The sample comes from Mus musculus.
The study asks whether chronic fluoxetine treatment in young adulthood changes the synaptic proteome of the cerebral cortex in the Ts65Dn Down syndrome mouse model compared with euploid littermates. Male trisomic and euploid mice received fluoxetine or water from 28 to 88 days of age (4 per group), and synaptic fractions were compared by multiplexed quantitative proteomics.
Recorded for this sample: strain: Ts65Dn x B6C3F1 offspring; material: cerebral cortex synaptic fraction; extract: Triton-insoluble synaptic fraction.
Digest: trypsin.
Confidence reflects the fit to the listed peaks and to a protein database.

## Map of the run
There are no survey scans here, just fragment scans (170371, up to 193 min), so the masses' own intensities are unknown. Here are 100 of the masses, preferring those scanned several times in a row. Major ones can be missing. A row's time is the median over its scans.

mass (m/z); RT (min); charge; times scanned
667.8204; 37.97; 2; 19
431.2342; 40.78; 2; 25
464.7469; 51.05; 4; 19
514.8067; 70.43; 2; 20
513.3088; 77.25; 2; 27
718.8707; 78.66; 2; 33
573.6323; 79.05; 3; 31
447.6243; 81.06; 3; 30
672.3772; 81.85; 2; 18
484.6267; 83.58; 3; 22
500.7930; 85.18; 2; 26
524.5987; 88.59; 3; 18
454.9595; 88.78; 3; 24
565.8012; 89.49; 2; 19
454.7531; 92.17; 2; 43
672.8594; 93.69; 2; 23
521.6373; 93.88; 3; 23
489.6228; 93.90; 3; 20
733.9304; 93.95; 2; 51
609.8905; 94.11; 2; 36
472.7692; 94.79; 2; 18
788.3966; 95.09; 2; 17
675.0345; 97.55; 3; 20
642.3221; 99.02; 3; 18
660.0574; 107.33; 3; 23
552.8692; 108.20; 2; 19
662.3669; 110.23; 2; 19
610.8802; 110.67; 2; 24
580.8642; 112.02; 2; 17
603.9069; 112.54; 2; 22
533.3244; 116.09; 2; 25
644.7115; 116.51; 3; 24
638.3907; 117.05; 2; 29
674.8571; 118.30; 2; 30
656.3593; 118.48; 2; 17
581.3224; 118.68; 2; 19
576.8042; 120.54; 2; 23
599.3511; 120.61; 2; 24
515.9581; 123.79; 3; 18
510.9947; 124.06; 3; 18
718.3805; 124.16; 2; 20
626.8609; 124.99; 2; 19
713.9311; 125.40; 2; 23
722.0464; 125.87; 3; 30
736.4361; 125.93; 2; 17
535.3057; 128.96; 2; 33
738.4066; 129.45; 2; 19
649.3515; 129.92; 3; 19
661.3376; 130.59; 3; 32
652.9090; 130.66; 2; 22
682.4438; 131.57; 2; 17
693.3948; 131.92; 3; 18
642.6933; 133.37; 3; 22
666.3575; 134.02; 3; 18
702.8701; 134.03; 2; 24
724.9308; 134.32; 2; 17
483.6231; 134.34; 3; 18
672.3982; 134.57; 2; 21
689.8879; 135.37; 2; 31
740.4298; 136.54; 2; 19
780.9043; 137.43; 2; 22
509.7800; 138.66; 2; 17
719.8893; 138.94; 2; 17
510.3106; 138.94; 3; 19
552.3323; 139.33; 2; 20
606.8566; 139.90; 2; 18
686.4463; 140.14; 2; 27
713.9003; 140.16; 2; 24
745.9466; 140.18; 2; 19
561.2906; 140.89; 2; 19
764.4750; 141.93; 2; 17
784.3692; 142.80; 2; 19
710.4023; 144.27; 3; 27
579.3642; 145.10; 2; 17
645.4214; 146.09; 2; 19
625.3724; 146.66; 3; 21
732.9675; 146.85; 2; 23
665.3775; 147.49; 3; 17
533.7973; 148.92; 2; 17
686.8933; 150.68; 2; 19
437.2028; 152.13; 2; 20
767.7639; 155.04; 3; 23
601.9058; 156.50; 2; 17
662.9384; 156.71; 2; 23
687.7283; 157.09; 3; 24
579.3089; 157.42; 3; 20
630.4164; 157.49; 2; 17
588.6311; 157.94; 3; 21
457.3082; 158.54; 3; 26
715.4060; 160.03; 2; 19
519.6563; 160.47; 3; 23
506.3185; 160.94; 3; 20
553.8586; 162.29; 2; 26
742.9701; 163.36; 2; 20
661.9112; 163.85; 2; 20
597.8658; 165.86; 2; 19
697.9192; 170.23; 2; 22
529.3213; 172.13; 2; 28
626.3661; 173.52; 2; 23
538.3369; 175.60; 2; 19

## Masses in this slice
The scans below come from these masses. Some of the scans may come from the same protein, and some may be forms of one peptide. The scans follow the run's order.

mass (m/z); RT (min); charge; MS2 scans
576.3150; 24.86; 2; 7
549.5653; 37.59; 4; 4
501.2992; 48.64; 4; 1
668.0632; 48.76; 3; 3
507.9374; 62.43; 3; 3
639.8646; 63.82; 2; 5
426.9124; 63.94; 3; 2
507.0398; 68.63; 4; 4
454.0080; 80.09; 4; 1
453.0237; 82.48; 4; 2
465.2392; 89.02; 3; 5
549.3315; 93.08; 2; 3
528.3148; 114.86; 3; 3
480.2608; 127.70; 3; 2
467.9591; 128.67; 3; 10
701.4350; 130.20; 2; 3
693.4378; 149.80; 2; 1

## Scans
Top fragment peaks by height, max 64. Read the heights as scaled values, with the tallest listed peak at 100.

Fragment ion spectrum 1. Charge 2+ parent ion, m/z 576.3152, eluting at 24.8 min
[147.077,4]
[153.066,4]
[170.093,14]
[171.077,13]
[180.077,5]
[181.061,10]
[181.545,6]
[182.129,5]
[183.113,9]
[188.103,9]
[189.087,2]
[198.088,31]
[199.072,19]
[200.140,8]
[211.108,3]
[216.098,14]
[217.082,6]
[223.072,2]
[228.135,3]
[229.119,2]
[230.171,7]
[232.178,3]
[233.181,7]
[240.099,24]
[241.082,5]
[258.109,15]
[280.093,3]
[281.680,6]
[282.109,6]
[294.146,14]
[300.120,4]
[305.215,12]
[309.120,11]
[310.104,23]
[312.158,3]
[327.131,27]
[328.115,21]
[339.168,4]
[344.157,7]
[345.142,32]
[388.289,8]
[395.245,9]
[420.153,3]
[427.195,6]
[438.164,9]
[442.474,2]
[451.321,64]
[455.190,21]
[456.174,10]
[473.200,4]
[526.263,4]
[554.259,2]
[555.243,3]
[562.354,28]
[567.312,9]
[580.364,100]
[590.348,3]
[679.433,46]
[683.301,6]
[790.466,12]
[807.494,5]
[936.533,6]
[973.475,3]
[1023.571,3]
Annotation: {"451.321": "y1+", "580.364": "y2+", "679.433": "y3+", "807.494": "y4+", "936.533": "y5+", "1023.571": "y6+", "216.098": "b2+", "345.142": "b3+", "473.200": "b4+", "562.354": "y2-H2O+", "790.466": "y4-NH3+", "395.245": "y4-H2O++", "198.088": "b2-H2O+", "199.072": "b2-NH3+", "327.131": "b3-H2O+", "328.115": "b3-NH3+", "455.190": "b4-H2O+", "456.174": "b4-NH3+", "554.259": "b5-H2O+", "555.243": "b5-NH3+", "683.301": "b6-H2O+", "188.103": "a2+", "567.312": "parent-H2O++", "189.087": "SE-CO internal", "200.140": "QV-CO internal", "211.108": "VE-H2O internal", "217.082": "SE internal", "228.135": "QV internal", "229.119": "VE internal", "240.099": "EQ-H2O internal", "258.109": "EQ internal", "305.215": "whole tag"}
Peptide: QSEQVEK(tmtpro) (very strong)
Protein: Clathrin light chain B (Cltb, Q6IRU5)

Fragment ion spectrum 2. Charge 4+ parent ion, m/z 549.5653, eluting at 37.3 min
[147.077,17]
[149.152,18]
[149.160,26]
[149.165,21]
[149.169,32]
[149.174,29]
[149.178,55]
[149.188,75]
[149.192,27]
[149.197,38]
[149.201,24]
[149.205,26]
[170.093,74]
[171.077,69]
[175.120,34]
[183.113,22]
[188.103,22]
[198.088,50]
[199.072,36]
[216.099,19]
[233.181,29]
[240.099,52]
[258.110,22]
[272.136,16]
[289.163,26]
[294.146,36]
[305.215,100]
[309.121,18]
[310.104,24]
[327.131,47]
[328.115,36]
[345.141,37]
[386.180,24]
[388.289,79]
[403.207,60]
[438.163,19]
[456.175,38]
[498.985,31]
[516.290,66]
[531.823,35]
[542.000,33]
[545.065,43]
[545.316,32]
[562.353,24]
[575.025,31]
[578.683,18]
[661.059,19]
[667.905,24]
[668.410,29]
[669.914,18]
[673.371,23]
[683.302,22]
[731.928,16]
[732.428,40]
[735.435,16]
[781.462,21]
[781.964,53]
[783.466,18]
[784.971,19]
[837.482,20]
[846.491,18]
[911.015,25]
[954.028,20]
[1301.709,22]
Annotation: {"175.120": "y1+", "289.163": "y2+", "403.207": "y3+", "516.290": "y4+", "531.823": "y6++", "498.985": "y7+++", "542.000": "y8+++", "575.025": "y9+++", "216.099": "b2+", "345.141": "b3+", "272.136": "y2-NH3+", "386.180": "y3-NH3+", "198.088": "b2-H2O+", "199.072": "b2-NH3+", "327.131": "b3-H2O+", "328.115": "b3-NH3+", "456.175": "b4-NH3+", "683.302": "b6-H2O+", "188.103": "a2+", "545.065": "parent-H2O++++", "545.316": "parent-NH3++++", "305.215": "whole tag"}
Peptide: QSEQVEK(tmtpro)NK(tmtpro)INNR (very strong)
Protein: Clathrin light chain B (Cltb, Q6IRU5)

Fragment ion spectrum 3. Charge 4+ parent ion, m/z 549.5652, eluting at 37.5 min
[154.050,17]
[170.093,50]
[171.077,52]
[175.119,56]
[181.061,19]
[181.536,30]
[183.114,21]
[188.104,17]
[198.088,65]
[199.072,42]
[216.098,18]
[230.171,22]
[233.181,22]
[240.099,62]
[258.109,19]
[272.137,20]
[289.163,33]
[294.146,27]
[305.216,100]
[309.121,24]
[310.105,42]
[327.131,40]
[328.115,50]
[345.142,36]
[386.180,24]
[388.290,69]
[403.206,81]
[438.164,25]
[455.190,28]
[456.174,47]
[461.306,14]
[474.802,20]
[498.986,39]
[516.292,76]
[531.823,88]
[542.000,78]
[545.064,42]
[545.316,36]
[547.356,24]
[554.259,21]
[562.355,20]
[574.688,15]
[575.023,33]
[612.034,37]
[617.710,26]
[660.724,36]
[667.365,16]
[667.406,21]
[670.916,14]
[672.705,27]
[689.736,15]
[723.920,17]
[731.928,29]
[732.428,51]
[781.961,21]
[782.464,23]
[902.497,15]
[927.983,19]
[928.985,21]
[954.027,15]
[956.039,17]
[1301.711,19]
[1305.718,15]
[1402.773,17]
Same precursor as scan 2 and at about the same time. The peaks in common include scan 2's y1+, y2+, y3+, y4+, y6++, y7+++, y8+++ and y9+++.
Annotation: {"175.119": "y1+", "289.163": "y2+", "403.206": "y3+", "516.292": "y4+", "474.802": "y5++", "531.823": "y6++", "498.986": "y7+++", "542.000": "y8+++", "575.023": "y9+++", "617.710": "y10+++", "660.724": "y11+++", "689.736": "y12+++", "216.098": "b2+", "345.142": "b3+", "272.137": "y2-NH3+", "386.180": "y3-NH3+", "198.088": "b2-H2O+", "199.072": "b2-NH3+", "327.131": "b3-H2O+", "328.115": "b3-NH3+", "455.190": "b4-H2O+", "456.174": "b4-NH3+", "554.259": "b5-H2O+", "188.104": "a2+", "545.064": "parent-H2O++++", "545.316": "parent-NH3++++", "240.099": "EQ-H2O internal", "258.109": "EQ internal", "547.356": "K(tmtpro)N internal", "562.355": "EK(tmtpro) internal", "305.216": "whole tag"}
Peptide: QSEQVEK(tmtpro)NK(tmtpro)INNR (very strong)
Protein: Clathrin light chain B (Cltb, Q6IRU5)

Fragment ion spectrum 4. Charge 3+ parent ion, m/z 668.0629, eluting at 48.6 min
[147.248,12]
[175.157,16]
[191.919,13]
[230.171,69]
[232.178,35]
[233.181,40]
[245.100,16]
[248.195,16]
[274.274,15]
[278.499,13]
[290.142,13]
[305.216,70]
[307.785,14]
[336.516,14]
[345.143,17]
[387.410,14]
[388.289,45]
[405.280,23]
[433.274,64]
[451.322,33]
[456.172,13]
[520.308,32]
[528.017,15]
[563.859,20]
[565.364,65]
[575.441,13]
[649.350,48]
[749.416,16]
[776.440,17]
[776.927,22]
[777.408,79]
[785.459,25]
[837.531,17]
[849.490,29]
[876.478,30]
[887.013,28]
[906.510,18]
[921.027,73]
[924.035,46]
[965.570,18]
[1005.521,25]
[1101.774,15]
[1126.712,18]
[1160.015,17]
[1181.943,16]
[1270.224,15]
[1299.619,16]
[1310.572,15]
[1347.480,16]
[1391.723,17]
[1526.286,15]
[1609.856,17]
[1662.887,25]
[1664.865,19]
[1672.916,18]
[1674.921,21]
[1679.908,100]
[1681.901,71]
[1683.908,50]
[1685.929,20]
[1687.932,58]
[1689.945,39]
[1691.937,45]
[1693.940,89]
Annotation: {"451.322": "y1+", "565.364": "y2+", "1126.712": "y4+", "563.859": "y4++", "785.459": "y8++", "433.274": "b1+", "520.308": "b2+", "649.350": "b3+", "777.408": "b4+", "876.478": "b5+", "1005.521": "b6+", "776.440": "b8++", "405.280": "a1+", "749.416": "a4+", "345.143": "SEQ internal", "305.216": "whole tag"}
Peptide: (tmtpro)-QSEQVEK(tmtpro)NK(tmtpro) (very strong)
Protein: Clathrin light chain B (Cltb, Q6IRU5)

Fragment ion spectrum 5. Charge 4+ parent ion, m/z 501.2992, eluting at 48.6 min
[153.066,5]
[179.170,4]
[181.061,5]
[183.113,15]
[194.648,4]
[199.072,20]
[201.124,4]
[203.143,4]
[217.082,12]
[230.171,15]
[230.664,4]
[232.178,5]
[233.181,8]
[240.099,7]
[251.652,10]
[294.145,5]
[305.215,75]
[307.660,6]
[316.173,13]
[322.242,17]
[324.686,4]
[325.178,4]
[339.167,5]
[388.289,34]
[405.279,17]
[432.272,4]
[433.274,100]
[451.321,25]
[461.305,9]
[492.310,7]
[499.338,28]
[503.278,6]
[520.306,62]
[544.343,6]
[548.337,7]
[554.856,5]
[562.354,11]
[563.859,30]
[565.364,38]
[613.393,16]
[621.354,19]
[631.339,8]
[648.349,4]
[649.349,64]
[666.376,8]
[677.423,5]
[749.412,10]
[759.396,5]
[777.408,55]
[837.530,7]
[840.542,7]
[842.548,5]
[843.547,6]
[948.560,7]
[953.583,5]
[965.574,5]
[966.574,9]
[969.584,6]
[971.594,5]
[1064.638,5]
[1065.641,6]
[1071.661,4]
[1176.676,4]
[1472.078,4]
The same neutral mass as scan 4, at another charge and at about the same time. The peaks in common include that scan's b1+, b2+, b3+, b4+, y1+, y2+ and y4++.
Annotation: {"451.321": "y1+", "565.364": "y2+", "499.338": "y3++", "563.859": "y4++", "613.393": "y5++", "677.423": "y6++", "433.274": "b1+", "520.306": "b2+", "649.349": "b3+", "777.408": "b4+", "548.337": "y2-NH3+", "554.856": "y4-H2O++", "503.278": "b2-NH3+", "631.339": "b3-H2O+", "759.396": "b4-H2O+", "405.279": "a1+", "492.310": "a2+", "621.354": "a3+", "749.412": "a4+", "199.072": "SE-H2O internal", "217.082": "SE internal", "544.343": "EK(tmtpro)-H2O internal", "562.354": "EK(tmtpro) internal", "305.215": "whole tag"}
Peptide: (tmtpro)-QSEQVEK(tmtpro)NK(tmtpro) (very strong)
Protein: Clathrin light chain B (Cltb, Q6IRU5)

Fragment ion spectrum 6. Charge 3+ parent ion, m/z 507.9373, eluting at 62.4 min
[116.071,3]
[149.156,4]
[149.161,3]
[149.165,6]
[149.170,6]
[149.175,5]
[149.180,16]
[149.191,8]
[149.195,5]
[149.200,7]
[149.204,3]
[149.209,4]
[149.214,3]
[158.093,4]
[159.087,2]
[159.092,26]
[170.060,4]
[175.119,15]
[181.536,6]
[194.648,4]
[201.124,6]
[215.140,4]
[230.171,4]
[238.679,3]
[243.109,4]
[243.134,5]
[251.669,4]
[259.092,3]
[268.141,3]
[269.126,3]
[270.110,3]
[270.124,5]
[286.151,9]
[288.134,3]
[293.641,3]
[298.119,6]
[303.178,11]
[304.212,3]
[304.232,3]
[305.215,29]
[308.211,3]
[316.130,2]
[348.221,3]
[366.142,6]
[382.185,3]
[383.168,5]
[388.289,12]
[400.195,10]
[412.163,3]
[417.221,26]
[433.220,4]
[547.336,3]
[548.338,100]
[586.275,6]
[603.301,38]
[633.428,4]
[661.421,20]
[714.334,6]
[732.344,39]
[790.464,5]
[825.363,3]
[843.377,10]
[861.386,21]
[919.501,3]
Annotation: {"175.119": "y1+", "303.178": "y2+", "417.221": "y3+", "603.301": "y4+", "732.344": "y5+", "861.386": "y6+", "548.338": "b2+", "661.421": "b3+", "790.464": "b4+", "919.501": "b5+", "158.093": "y1-NH3+", "286.151": "y2-NH3+", "400.195": "y3-NH3+", "586.275": "y4-NH3+", "293.641": "y4-NH3++", "714.334": "y5-H2O+", "843.377": "y6-H2O+", "633.428": "a3+", "215.140": "LE-CO internal", "243.109": "NQ internal", "243.134": "LE internal", "259.092": "EE internal", "288.134": "EW-CO internal", "298.119": "EW-H2O internal", "316.130": "EW internal", "159.092": "imm W", "305.215": "whole tag"}
Peptide: K(tmtpro)DLEEWNQR (strong)
Protein: Clathrin light chain B (Cltb, Q6IRU5)

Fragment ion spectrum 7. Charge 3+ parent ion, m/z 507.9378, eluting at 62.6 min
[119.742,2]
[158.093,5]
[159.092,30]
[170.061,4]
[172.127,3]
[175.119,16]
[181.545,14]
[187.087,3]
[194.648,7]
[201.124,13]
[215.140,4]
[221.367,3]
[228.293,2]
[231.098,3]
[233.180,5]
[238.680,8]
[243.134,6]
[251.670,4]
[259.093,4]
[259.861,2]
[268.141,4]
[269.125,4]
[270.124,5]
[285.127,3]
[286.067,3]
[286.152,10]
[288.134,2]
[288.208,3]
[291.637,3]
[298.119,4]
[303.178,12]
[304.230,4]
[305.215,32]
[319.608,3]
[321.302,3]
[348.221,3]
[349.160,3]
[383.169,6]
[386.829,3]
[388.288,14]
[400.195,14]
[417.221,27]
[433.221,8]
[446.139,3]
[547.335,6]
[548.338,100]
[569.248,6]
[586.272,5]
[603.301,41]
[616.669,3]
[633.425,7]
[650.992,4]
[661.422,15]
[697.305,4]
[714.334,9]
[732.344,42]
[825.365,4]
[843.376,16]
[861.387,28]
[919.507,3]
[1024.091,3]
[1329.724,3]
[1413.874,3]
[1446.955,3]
Same precursor as scan 6 and at about the same time. Shared peaks include that scan's b3+, b5+, y1+, y2+, y3+, y4+, y5+ and y6+.
Annotation: {"175.119": "y1+", "303.178": "y2+", "417.221": "y3+", "603.301": "y4+", "732.344": "y5+", "861.387": "y6+", "548.338": "b2+", "661.422": "b3+", "919.507": "b5+", "158.093": "y1-NH3+", "286.152": "y2-NH3+", "400.195": "y3-NH3+", "586.272": "y4-NH3+", "714.334": "y5-H2O+", "843.376": "y6-H2O+", "633.425": "a3+", "215.140": "LE-CO internal", "231.098": "EE-CO internal", "243.134": "LE internal", "259.093": "EE internal", "159.092": "imm W", "305.215": "whole tag"}
Peptide: K(tmtpro)DLEEWNQR (strong)
Protein: Clathrin light chain B (Cltb, Q6IRU5)

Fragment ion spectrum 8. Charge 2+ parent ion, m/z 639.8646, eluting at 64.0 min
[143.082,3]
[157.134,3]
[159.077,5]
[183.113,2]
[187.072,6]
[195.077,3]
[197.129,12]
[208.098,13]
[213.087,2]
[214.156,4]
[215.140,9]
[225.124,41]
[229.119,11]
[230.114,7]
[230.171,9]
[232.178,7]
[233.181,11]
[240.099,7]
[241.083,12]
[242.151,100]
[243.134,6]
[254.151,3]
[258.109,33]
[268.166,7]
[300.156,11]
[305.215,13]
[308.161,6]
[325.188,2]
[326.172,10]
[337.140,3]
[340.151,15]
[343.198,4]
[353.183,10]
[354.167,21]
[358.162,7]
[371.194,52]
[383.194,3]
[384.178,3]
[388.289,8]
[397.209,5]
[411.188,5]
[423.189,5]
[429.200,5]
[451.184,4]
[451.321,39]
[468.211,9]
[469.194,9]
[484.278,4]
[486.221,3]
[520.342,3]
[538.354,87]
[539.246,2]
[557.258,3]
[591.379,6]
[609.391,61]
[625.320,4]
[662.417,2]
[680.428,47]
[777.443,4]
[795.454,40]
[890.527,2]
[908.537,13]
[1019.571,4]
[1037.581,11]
Annotation: {"451.321": "y1+", "538.354": "y2+", "609.391": "y3+", "680.428": "y4+", "795.454": "y5+", "908.537": "y6+", "1037.581": "y7+", "242.151": "b2+", "371.194": "b3+", "484.278": "b4+", "520.342": "y2-H2O+", "591.379": "y3-H2O+", "662.417": "y4-H2O+", "777.443": "y5-H2O+", "890.527": "y6-H2O+", "1019.571": "y7-H2O+", "225.124": "b2-NH3+", "353.183": "b3-H2O+", "354.167": "b3-NH3+", "214.156": "a2+", "343.198": "a3+", "143.082": "AA internal", "159.077": "AS internal", "187.072": "DA internal", "215.140": "EL-CO internal", "229.119": "LD internal", "230.114": "AAS internal", "240.099": "QE-H2O internal", "243.134": "EL internal", "258.109": "QE internal", "300.156": "LDA internal", "340.151": "ELD-H2O internal", "358.162": "ELD internal", "429.200": "ELDA internal", "486.221": "QELD internal", "305.215": "whole tag"}
Peptide: LQELDAASK(tmtpro) (very strong)
Protein: Clathrin light chain B (Cltb, Q6IRU5)

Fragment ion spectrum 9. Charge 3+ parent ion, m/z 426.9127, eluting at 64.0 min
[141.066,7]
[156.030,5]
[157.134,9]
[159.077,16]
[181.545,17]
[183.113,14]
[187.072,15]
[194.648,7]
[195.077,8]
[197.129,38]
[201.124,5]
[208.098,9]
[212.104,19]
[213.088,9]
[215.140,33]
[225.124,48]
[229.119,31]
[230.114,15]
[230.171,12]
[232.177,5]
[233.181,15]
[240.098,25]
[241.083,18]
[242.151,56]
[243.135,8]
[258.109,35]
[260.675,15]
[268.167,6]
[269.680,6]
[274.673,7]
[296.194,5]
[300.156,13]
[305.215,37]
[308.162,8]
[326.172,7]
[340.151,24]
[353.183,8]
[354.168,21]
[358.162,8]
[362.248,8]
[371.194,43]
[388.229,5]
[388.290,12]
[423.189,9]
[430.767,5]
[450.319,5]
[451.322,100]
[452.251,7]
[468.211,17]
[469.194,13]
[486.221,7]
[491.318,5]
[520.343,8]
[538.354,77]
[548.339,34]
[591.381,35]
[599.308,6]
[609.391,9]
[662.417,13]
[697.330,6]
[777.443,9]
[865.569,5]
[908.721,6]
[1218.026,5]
The same neutral mass as scan 8, at another charge and at about the same time. Recurring here: that scan's b2+, b3+, y1+, y2+ and y3+.
Annotation: {"451.322": "y1+", "538.354": "y2+", "269.680": "y2++", "609.391": "y3+", "242.151": "b2+", "371.194": "b3+", "599.308": "b5+", "520.343": "y2-H2O+", "260.675": "y2-H2O++", "591.381": "y3-H2O+", "296.194": "y3-H2O++", "662.417": "y4-H2O+", "777.443": "y5-H2O+", "225.124": "b2-NH3+", "353.183": "b3-H2O+", "354.168": "b3-NH3+", "141.066": "AS-H2O internal", "159.077": "AS internal", "187.072": "DA internal", "201.124": "LD-CO internal", "212.104": "AAS-H2O internal", "215.140": "EL-CO internal", "229.119": "LD internal", "230.114": "AAS internal", "240.098": "QE-H2O internal", "243.135": "EL internal", "258.109": "QE internal", "300.156": "LDA internal", "340.151": "ELD-H2O internal", "358.162": "ELD internal", "486.221": "QELD internal", "305.215": "whole tag"}
Peptide: LQELDAASK(tmtpro) (very strong)
Protein: Clathrin light chain B (Cltb, Q6IRU5)

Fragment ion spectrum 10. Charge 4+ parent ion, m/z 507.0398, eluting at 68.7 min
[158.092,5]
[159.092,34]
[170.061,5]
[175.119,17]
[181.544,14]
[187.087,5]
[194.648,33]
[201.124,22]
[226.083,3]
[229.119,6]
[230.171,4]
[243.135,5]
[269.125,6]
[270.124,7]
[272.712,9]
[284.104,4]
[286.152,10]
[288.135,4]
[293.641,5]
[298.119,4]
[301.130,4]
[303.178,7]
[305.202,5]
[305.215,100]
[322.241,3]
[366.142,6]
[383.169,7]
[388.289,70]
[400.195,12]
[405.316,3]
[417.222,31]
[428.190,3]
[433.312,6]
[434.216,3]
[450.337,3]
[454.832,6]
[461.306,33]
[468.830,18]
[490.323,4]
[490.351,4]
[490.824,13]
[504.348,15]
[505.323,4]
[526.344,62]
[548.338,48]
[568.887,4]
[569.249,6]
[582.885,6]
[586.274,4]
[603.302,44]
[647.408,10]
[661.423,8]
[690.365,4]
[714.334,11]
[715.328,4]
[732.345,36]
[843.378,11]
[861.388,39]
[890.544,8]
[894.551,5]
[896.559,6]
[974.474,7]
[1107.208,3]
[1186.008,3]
Against scan 7, this peptide measures about 503.34 Da heavier. Shared peaks include scan 7's y1+, y2+, y3+, y4+, y5+ and y6+.
Annotation: {"175.119": "y1+", "303.178": "y2+", "417.222": "y3+", "603.302": "y4+", "732.345": "y5+", "861.388": "y6+", "974.474": "y7+", "504.348": "b2+", "468.830": "b3++", "526.344": "b4++", "582.885": "b5++", "647.408": "b6++", "158.092": "y1-NH3+", "286.152": "y2-NH3+", "400.195": "y3-NH3+", "586.274": "y4-NH3+", "293.641": "y4-NH3++", "714.334": "y5-H2O+", "843.378": "y6-H2O+", "201.124": "DL-CO internal", "229.119": "DL internal", "243.135": "LE internal", "301.130": "WN internal", "548.338": "K(tmtpro)D internal", "661.423": "K(tmtpro)DL internal", "159.092": "imm W", "305.215": "whole tag"}
Peptide: AK(tmtpro)K(tmtpro)DLEEWNQR (very strong)
Protein: Clathrin light chain B (Cltb, Q6IRU5)

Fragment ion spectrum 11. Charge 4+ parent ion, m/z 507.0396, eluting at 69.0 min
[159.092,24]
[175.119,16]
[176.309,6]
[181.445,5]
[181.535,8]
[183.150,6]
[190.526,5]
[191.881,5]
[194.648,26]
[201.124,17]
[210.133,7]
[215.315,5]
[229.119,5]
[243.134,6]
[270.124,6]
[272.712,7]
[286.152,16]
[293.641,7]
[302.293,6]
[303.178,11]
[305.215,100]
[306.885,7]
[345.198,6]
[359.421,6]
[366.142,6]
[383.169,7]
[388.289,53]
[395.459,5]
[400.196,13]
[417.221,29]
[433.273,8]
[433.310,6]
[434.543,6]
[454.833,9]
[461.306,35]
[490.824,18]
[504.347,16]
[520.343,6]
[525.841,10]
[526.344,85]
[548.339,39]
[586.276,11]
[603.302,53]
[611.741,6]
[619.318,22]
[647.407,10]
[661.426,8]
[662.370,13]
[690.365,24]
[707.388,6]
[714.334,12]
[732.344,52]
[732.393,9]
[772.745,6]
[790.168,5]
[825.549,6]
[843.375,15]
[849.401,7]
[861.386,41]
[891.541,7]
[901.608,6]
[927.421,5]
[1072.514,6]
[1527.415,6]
Same precursor as scan 10 and at about the same time. The peaks in common include scan 10's b4++, b6++, y1+, y2+, y3+, y4+, y5+ and y6+.
Annotation: {"175.119": "y1+", "303.178": "y2+", "417.221": "y3+", "603.302": "y4+", "732.344": "y5+", "861.386": "y6+", "504.347": "b2+", "526.344": "b4++", "647.407": "b6++", "286.152": "y2-NH3+", "400.196": "y3-NH3+", "586.276": "y4-NH3+", "293.641": "y4-NH3++", "714.334": "y5-H2O+", "843.375": "y6-H2O+", "201.124": "DL-CO internal", "229.119": "DL internal", "243.134": "LE internal", "520.343": "K(tmtpro)D-CO internal", "548.339": "K(tmtpro)D internal", "661.426": "K(tmtpro)DL internal", "159.092": "imm W", "305.215": "whole tag"}
Peptide: AK(tmtpro)K(tmtpro)DLEEWNQR (very strong)
Protein: Clathrin light chain B (Cltb, Q6IRU5)

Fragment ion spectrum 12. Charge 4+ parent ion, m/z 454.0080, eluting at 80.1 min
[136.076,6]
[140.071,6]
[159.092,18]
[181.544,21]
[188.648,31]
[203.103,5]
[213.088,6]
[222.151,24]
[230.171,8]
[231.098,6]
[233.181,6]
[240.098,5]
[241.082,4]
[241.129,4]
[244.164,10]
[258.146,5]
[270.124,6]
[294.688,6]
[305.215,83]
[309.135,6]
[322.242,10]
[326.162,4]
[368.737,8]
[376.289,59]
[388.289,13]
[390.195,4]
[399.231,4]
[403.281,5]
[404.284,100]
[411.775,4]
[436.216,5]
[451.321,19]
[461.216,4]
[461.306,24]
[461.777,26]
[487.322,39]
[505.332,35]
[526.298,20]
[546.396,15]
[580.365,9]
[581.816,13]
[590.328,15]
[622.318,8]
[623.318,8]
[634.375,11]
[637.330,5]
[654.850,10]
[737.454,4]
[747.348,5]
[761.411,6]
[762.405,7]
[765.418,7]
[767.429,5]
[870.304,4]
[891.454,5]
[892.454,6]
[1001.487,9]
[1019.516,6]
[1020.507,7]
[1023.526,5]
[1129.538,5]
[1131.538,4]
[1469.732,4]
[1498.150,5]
Annotation: {"451.321": "y1+", "580.365": "y2+", "368.737": "y3++", "461.777": "y4++", "526.298": "y5++", "590.328": "y6++", "654.850": "y7++", "404.284": "b1+", "505.332": "b2+", "634.375": "b3+", "581.816": "y6-NH3++", "487.322": "b2-H2O+", "376.289": "a1+", "203.103": "TE-CO internal", "213.088": "TE-H2O internal", "231.098": "TE internal", "159.092": "imm W", "305.215": "whole tag"}
Peptide: (tmtpro)-VTEQEWREK(tmtpro) (very strong)
Protein: Clathrin light chain B (Cltb, Q6IRU5)

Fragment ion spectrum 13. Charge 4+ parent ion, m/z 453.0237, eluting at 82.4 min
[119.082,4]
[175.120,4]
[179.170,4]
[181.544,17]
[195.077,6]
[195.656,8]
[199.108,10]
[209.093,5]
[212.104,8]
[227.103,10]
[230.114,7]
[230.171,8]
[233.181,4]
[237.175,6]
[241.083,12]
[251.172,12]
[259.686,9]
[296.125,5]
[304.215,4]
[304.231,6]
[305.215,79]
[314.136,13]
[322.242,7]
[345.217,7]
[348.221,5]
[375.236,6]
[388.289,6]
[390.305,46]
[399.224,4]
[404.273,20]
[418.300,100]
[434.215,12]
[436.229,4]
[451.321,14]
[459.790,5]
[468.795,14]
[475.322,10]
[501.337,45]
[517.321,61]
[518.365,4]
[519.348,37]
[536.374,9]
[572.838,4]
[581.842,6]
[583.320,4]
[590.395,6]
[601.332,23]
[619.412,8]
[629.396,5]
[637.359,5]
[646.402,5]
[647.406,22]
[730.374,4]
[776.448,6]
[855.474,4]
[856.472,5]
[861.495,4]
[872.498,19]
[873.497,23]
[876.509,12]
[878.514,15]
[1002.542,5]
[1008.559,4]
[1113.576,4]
Annotation: {"451.321": "y1+", "304.215": "y2++", "404.273": "y4++", "468.795": "y5++", "517.321": "y6++", "345.217": "y6+++", "581.842": "y7++", "418.300": "b1+", "519.348": "b2+", "647.406": "b3+", "776.448": "b4+", "873.497": "b5+", "1002.542": "b6+", "590.395": "y2-NH3+", "459.790": "y5-H2O++", "572.838": "y7-H2O++", "637.359": "y8-NH3++", "501.337": "b2-H2O+", "629.396": "b3-H2O+", "856.472": "b5-NH3+", "390.305": "a1+", "619.412": "a3+", "199.108": "EP-CO internal", "209.093": "EP-H2O internal", "212.104": "TQ-H2O internal", "227.103": "EP internal", "230.114": "TQ internal", "296.125": "PES-H2O internal", "314.136": "PES internal", "583.320": "PESIR internal", "305.215": "whole tag"}
Peptide: (tmtpro)-LTQEPESIRK(tmtpro) (very strong)
Protein: Clathrin light chain B (Cltb, Q6IRU5)

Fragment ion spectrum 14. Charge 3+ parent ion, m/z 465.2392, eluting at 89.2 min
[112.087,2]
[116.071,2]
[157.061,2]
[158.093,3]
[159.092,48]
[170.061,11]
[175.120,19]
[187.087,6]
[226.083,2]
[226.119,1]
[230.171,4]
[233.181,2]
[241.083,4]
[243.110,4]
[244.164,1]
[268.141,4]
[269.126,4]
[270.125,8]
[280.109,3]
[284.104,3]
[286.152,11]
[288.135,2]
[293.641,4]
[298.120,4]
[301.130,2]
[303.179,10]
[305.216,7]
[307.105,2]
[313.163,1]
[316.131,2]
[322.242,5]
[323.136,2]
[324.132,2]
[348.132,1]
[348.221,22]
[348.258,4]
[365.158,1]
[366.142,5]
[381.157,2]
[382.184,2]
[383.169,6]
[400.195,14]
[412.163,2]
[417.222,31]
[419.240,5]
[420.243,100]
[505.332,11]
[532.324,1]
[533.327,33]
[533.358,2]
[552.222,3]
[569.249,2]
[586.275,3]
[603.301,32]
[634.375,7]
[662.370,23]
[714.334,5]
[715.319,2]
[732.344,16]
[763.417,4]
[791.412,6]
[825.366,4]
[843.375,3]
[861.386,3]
Against scan 6, the neutral mass is about 128.09 Da lighter. Recurring here: that scan's y1+, y2+, y3+, y4+, y5+ and y6+. Shifted by that mass: scan 6's b2+ to 420.243 (b1+ here), b3+ to 533.327 (b2+ here), b4+ to 662.370 (b3+ here), b5+ to 791.412 (b4+ here).
Annotation: {"175.120": "y1+", "303.179": "y2+", "417.222": "y3+", "603.301": "y4+", "732.344": "y5+", "861.386": "y6+", "420.243": "b1+", "533.327": "b2+", "662.370": "b3+", "791.412": "b4+", "158.093": "y1-NH3+", "286.152": "y2-NH3+", "400.195": "y3-NH3+", "586.275": "y4-NH3+", "293.641": "y4-NH3++", "714.334": "y5-H2O+", "715.319": "y5-NH3+", "843.375": "y6-H2O+", "505.332": "a2+", "634.375": "a3+", "763.417": "a4+", "243.110": "NQ internal", "288.135": "EW-CO internal", "298.120": "EW-H2O internal", "301.130": "WN internal", "316.131": "EW internal", "112.087": "imm R-NH3", "159.092": "imm W", "305.216": "whole tag"}
Peptide: (tmtpro)-DLEEWNQR (very strong)
Protein: Clathrin light chain B (Cltb, Q6IRU5)

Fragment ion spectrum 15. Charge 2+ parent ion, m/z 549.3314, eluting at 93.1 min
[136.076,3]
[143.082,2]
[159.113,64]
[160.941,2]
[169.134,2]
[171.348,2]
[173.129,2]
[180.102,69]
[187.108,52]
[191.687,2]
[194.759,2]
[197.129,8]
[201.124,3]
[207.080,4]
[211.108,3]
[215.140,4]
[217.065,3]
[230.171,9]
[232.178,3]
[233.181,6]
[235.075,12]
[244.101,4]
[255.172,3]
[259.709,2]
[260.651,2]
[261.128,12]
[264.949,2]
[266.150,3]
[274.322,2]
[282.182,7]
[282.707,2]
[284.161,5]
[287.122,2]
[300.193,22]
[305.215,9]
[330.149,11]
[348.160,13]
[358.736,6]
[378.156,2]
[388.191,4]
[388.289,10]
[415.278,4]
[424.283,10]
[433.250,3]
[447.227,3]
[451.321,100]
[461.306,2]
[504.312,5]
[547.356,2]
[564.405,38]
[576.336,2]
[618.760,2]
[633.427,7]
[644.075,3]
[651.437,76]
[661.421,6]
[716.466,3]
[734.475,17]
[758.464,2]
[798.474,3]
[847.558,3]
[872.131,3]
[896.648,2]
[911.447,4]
Annotation: {"451.321": "y1+", "564.405": "y2+", "651.437": "y3+", "798.474": "y4+", "187.108": "b2+", "300.193": "b3+", "447.227": "b4+", "633.427": "y3-H2O+", "734.475": "y4-CH4SO+", "847.558": "y5-CH4SO+", "282.182": "b3-H2O+", "159.113": "a2+", "173.129": "SL-CO internal", "201.124": "SL internal", "207.080": "M(ox)S-CO internal", "217.065": "M(ox)S-H2O internal", "235.075": "M(ox)S internal", "261.128": "LM(ox) internal", "330.149": "LM(ox)S-H2O internal", "348.160": "LM(ox)S internal", "305.215": "whole tag"}
Peptide: SVLM(ox)SLK(tmtpro) (very strong)
Protein: Clathrin light chain B (Cltb, Q6IRU5)

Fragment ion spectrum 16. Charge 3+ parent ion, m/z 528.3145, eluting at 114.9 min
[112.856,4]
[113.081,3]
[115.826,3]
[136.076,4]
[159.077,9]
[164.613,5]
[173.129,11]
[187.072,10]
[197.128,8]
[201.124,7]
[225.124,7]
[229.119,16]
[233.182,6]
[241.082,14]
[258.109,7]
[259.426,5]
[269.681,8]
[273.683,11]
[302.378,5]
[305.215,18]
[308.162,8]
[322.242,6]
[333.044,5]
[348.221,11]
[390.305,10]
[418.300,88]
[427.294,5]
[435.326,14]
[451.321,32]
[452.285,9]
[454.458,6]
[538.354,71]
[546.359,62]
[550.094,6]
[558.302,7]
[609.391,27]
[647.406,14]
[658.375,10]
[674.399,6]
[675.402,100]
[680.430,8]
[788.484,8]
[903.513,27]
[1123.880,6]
Compared with scan 9, this peptide measures about 304.21 Da heavier. Recurring here: scan 9's y1+, y2+, y2++ and y3+. Shifted by that mass: scan 9's b2+ to 546.359, b3+ to 675.402, b5+ to 903.513.
Annotation: {"451.321": "y1+", "538.354": "y2+", "269.681": "y2++", "609.391": "y3+", "680.430": "y4+", "418.300": "b1+", "546.359": "b2+", "675.402": "b3+", "788.484": "b4+", "903.513": "b5+", "658.375": "b3-NH3+", "390.305": "a1+", "647.406": "a3+", "159.077": "AS internal", "187.072": "DA internal", "201.124": "LD-CO internal", "229.119": "LD internal", "258.109": "QE internal", "305.215": "whole tag"}
Peptide: (tmtpro)-LQELDAASK(tmtpro) (very strong)
Protein: Clathrin light chain B (Cltb, Q6IRU5)

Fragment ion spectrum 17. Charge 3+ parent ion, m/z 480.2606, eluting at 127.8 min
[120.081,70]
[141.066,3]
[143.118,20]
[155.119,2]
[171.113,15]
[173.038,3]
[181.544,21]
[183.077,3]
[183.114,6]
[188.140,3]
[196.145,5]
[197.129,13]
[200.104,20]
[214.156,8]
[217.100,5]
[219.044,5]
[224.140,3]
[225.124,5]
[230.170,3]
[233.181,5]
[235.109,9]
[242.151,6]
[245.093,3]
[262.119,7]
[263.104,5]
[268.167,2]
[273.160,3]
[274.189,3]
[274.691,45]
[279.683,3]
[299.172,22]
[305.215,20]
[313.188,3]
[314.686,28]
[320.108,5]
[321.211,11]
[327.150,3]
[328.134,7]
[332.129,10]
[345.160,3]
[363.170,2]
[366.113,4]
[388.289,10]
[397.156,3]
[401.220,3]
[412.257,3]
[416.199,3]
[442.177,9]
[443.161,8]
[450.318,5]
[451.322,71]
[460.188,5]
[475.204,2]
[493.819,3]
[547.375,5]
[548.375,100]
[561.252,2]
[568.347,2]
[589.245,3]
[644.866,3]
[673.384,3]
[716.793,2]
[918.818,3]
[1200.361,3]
Annotation: {"451.322": "y1+", "548.375": "y2+", "274.691": "y2++", "171.113": "b2+", "299.172": "b3+", "412.257": "b4+", "143.118": "a2+", "200.104": "AQ internal", "214.156": "QL-CO internal", "217.100": "LC internal", "219.044": "CD internal", "235.109": "DF-CO internal", "242.151": "QL internal", "262.119": "FN internal", "263.104": "DF internal", "313.188": "AQL internal", "332.129": "LCD internal", "345.160": "QLC internal", "366.113": "CDF internal", "416.199": "AQLC internal", "460.188": "QLCD internal", "120.081": "imm F", "305.215": "whole tag"}
Peptide: VAQLCDFNPK(tmtpro) (very strong)
Protein: Clathrin light chain B (Cltb, Q6IRU5)

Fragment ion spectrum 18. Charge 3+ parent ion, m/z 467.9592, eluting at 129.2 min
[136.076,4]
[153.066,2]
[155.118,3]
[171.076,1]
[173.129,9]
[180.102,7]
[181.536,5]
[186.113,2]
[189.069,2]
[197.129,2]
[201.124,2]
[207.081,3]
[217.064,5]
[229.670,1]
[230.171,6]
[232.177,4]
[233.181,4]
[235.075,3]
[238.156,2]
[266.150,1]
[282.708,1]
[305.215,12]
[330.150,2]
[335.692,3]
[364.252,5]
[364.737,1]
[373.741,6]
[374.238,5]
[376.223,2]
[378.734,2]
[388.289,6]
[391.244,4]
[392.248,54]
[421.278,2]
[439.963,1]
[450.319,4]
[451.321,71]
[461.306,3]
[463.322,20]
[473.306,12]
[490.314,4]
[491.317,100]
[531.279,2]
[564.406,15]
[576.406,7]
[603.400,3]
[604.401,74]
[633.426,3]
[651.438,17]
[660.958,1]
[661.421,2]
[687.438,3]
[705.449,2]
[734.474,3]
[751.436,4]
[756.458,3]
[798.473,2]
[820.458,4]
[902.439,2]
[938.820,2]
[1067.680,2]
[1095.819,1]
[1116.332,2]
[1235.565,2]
Against scan 15, this peptide measures about 304.21 Da heavier. Shared peaks include that scan's y1+, y2+, y3+ and y4+. Shifted by that mass: scan 15's b2+ to 491.317, b3+ to 604.401, b4+ to 751.436.
Annotation: {"451.321": "y1+", "564.406": "y2+", "282.708": "y2++", "651.438": "y3+", "798.473": "y4+", "392.248": "b1+", "491.317": "b2+", "604.401": "b3+", "751.436": "b4+", "633.426": "y3-H2O+", "734.474": "y4-CH4SO+", "473.306": "b2-H2O+", "687.438": "b4-CH4SO+", "820.458": "b5-H2O+", "364.252": "a1+", "463.322": "a2+", "576.406": "a3+", "173.129": "SL-CO internal", "201.124": "SL internal", "207.081": "M(ox)S-CO internal", "217.064": "M(ox)S-H2O internal", "235.075": "M(ox)S internal", "305.215": "whole tag"}
Peptide: (tmtpro)-SVLM(ox)SLK(tmtpro) (very strong)
Protein: Clathrin light chain B (Cltb, Q6IRU5)

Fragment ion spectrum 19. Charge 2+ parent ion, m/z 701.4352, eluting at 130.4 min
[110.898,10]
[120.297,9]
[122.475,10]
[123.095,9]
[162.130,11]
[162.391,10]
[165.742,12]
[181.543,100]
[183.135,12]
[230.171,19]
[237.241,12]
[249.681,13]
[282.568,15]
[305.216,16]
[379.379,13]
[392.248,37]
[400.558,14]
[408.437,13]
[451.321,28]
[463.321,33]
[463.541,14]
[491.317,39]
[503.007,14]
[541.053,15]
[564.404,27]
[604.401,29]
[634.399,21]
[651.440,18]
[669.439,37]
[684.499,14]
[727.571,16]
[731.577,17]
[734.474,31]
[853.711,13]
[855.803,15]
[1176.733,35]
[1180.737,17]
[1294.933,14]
Same neutral mass as scan 18, in a different charge state. Recurring here: scan 18's b1+, b2+, b3+, y1+, y2+ and y3+.
Annotation: {"451.321": "y1+", "564.404": "y2+", "651.440": "y3+", "392.248": "b1+", "491.317": "b2+", "604.401": "b3+", "734.474": "y4-CH4SO+", "463.321": "a2+", "669.439": "parent-CH4SO++", "305.216": "whole tag"}
Peptide: (tmtpro)-SVLM(ox)SLK(tmtpro) (very strong)
Protein: Clathrin light chain B (Cltb, Q6IRU5)

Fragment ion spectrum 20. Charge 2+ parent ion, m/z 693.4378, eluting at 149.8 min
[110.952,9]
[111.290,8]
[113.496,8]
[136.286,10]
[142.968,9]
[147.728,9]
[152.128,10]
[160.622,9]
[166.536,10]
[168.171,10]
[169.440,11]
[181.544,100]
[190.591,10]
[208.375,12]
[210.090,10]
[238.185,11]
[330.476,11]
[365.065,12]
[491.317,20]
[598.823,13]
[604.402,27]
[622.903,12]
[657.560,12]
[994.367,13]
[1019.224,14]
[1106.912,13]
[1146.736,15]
Annotation: {"491.317": "b2+", "604.402": "b3+"}
Peptide: (tmtpro)-SVLMSLK(tmtpro) (moderate)
Protein: Clathrin light chain B (Cltb, Q6IRU5), if the peptide is right

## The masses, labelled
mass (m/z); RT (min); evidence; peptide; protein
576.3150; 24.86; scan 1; QSEQVEK(tmtpro); Cltb
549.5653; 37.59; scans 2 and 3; QSEQVEK(tmtpro)NK(tmtpro)INNR; Cltb
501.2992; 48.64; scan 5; (tmtpro)-QSEQVEK(tmtpro)NK(tmtpro); Cltb
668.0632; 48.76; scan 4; (tmtpro)-QSEQVEK(tmtpro)NK(tmtpro); Cltb
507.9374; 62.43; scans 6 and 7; K(tmtpro)DLEEWNQR; Cltb
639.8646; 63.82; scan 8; LQELDAASK(tmtpro); Cltb
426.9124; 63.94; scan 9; LQELDAASK(tmtpro); Cltb
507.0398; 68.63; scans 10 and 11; AK(tmtpro)K(tmtpro)DLEEWNQR; Cltb
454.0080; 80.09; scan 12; (tmtpro)-VTEQEWREK(tmtpro); Cltb
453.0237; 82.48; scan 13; (tmtpro)-LTQEPESIRK(tmtpro); Cltb
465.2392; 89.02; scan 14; (tmtpro)-DLEEWNQR; Cltb
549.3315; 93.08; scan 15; SVLM(ox)SLK(tmtpro); Cltb
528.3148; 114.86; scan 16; (tmtpro)-LQELDAASK(tmtpro); Cltb
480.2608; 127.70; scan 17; VAQLCDFNPK(tmtpro); Cltb
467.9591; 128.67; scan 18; (tmtpro)-SVLM(ox)SLK(tmtpro); Cltb
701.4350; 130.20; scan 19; (tmtpro)-SVLM(ox)SLK(tmtpro); Cltb
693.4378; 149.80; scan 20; (tmtpro)-SVLMSLK(tmtpro) (uncertain); Cltb, if the peptide is right

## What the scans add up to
- Scans 1, 2, 3, 4, 5, 6, 7, 8, 9, 10, 11, 12, 13, 14, 15, 16, 17, 18 and 19: 11 peptides of Clathrin light chain B (Cltb, Q6IRU5). These scans cover residues 96-105, 114-155, 195-204 and 217-223 of its 229 residues. Scan 20 may belong here too.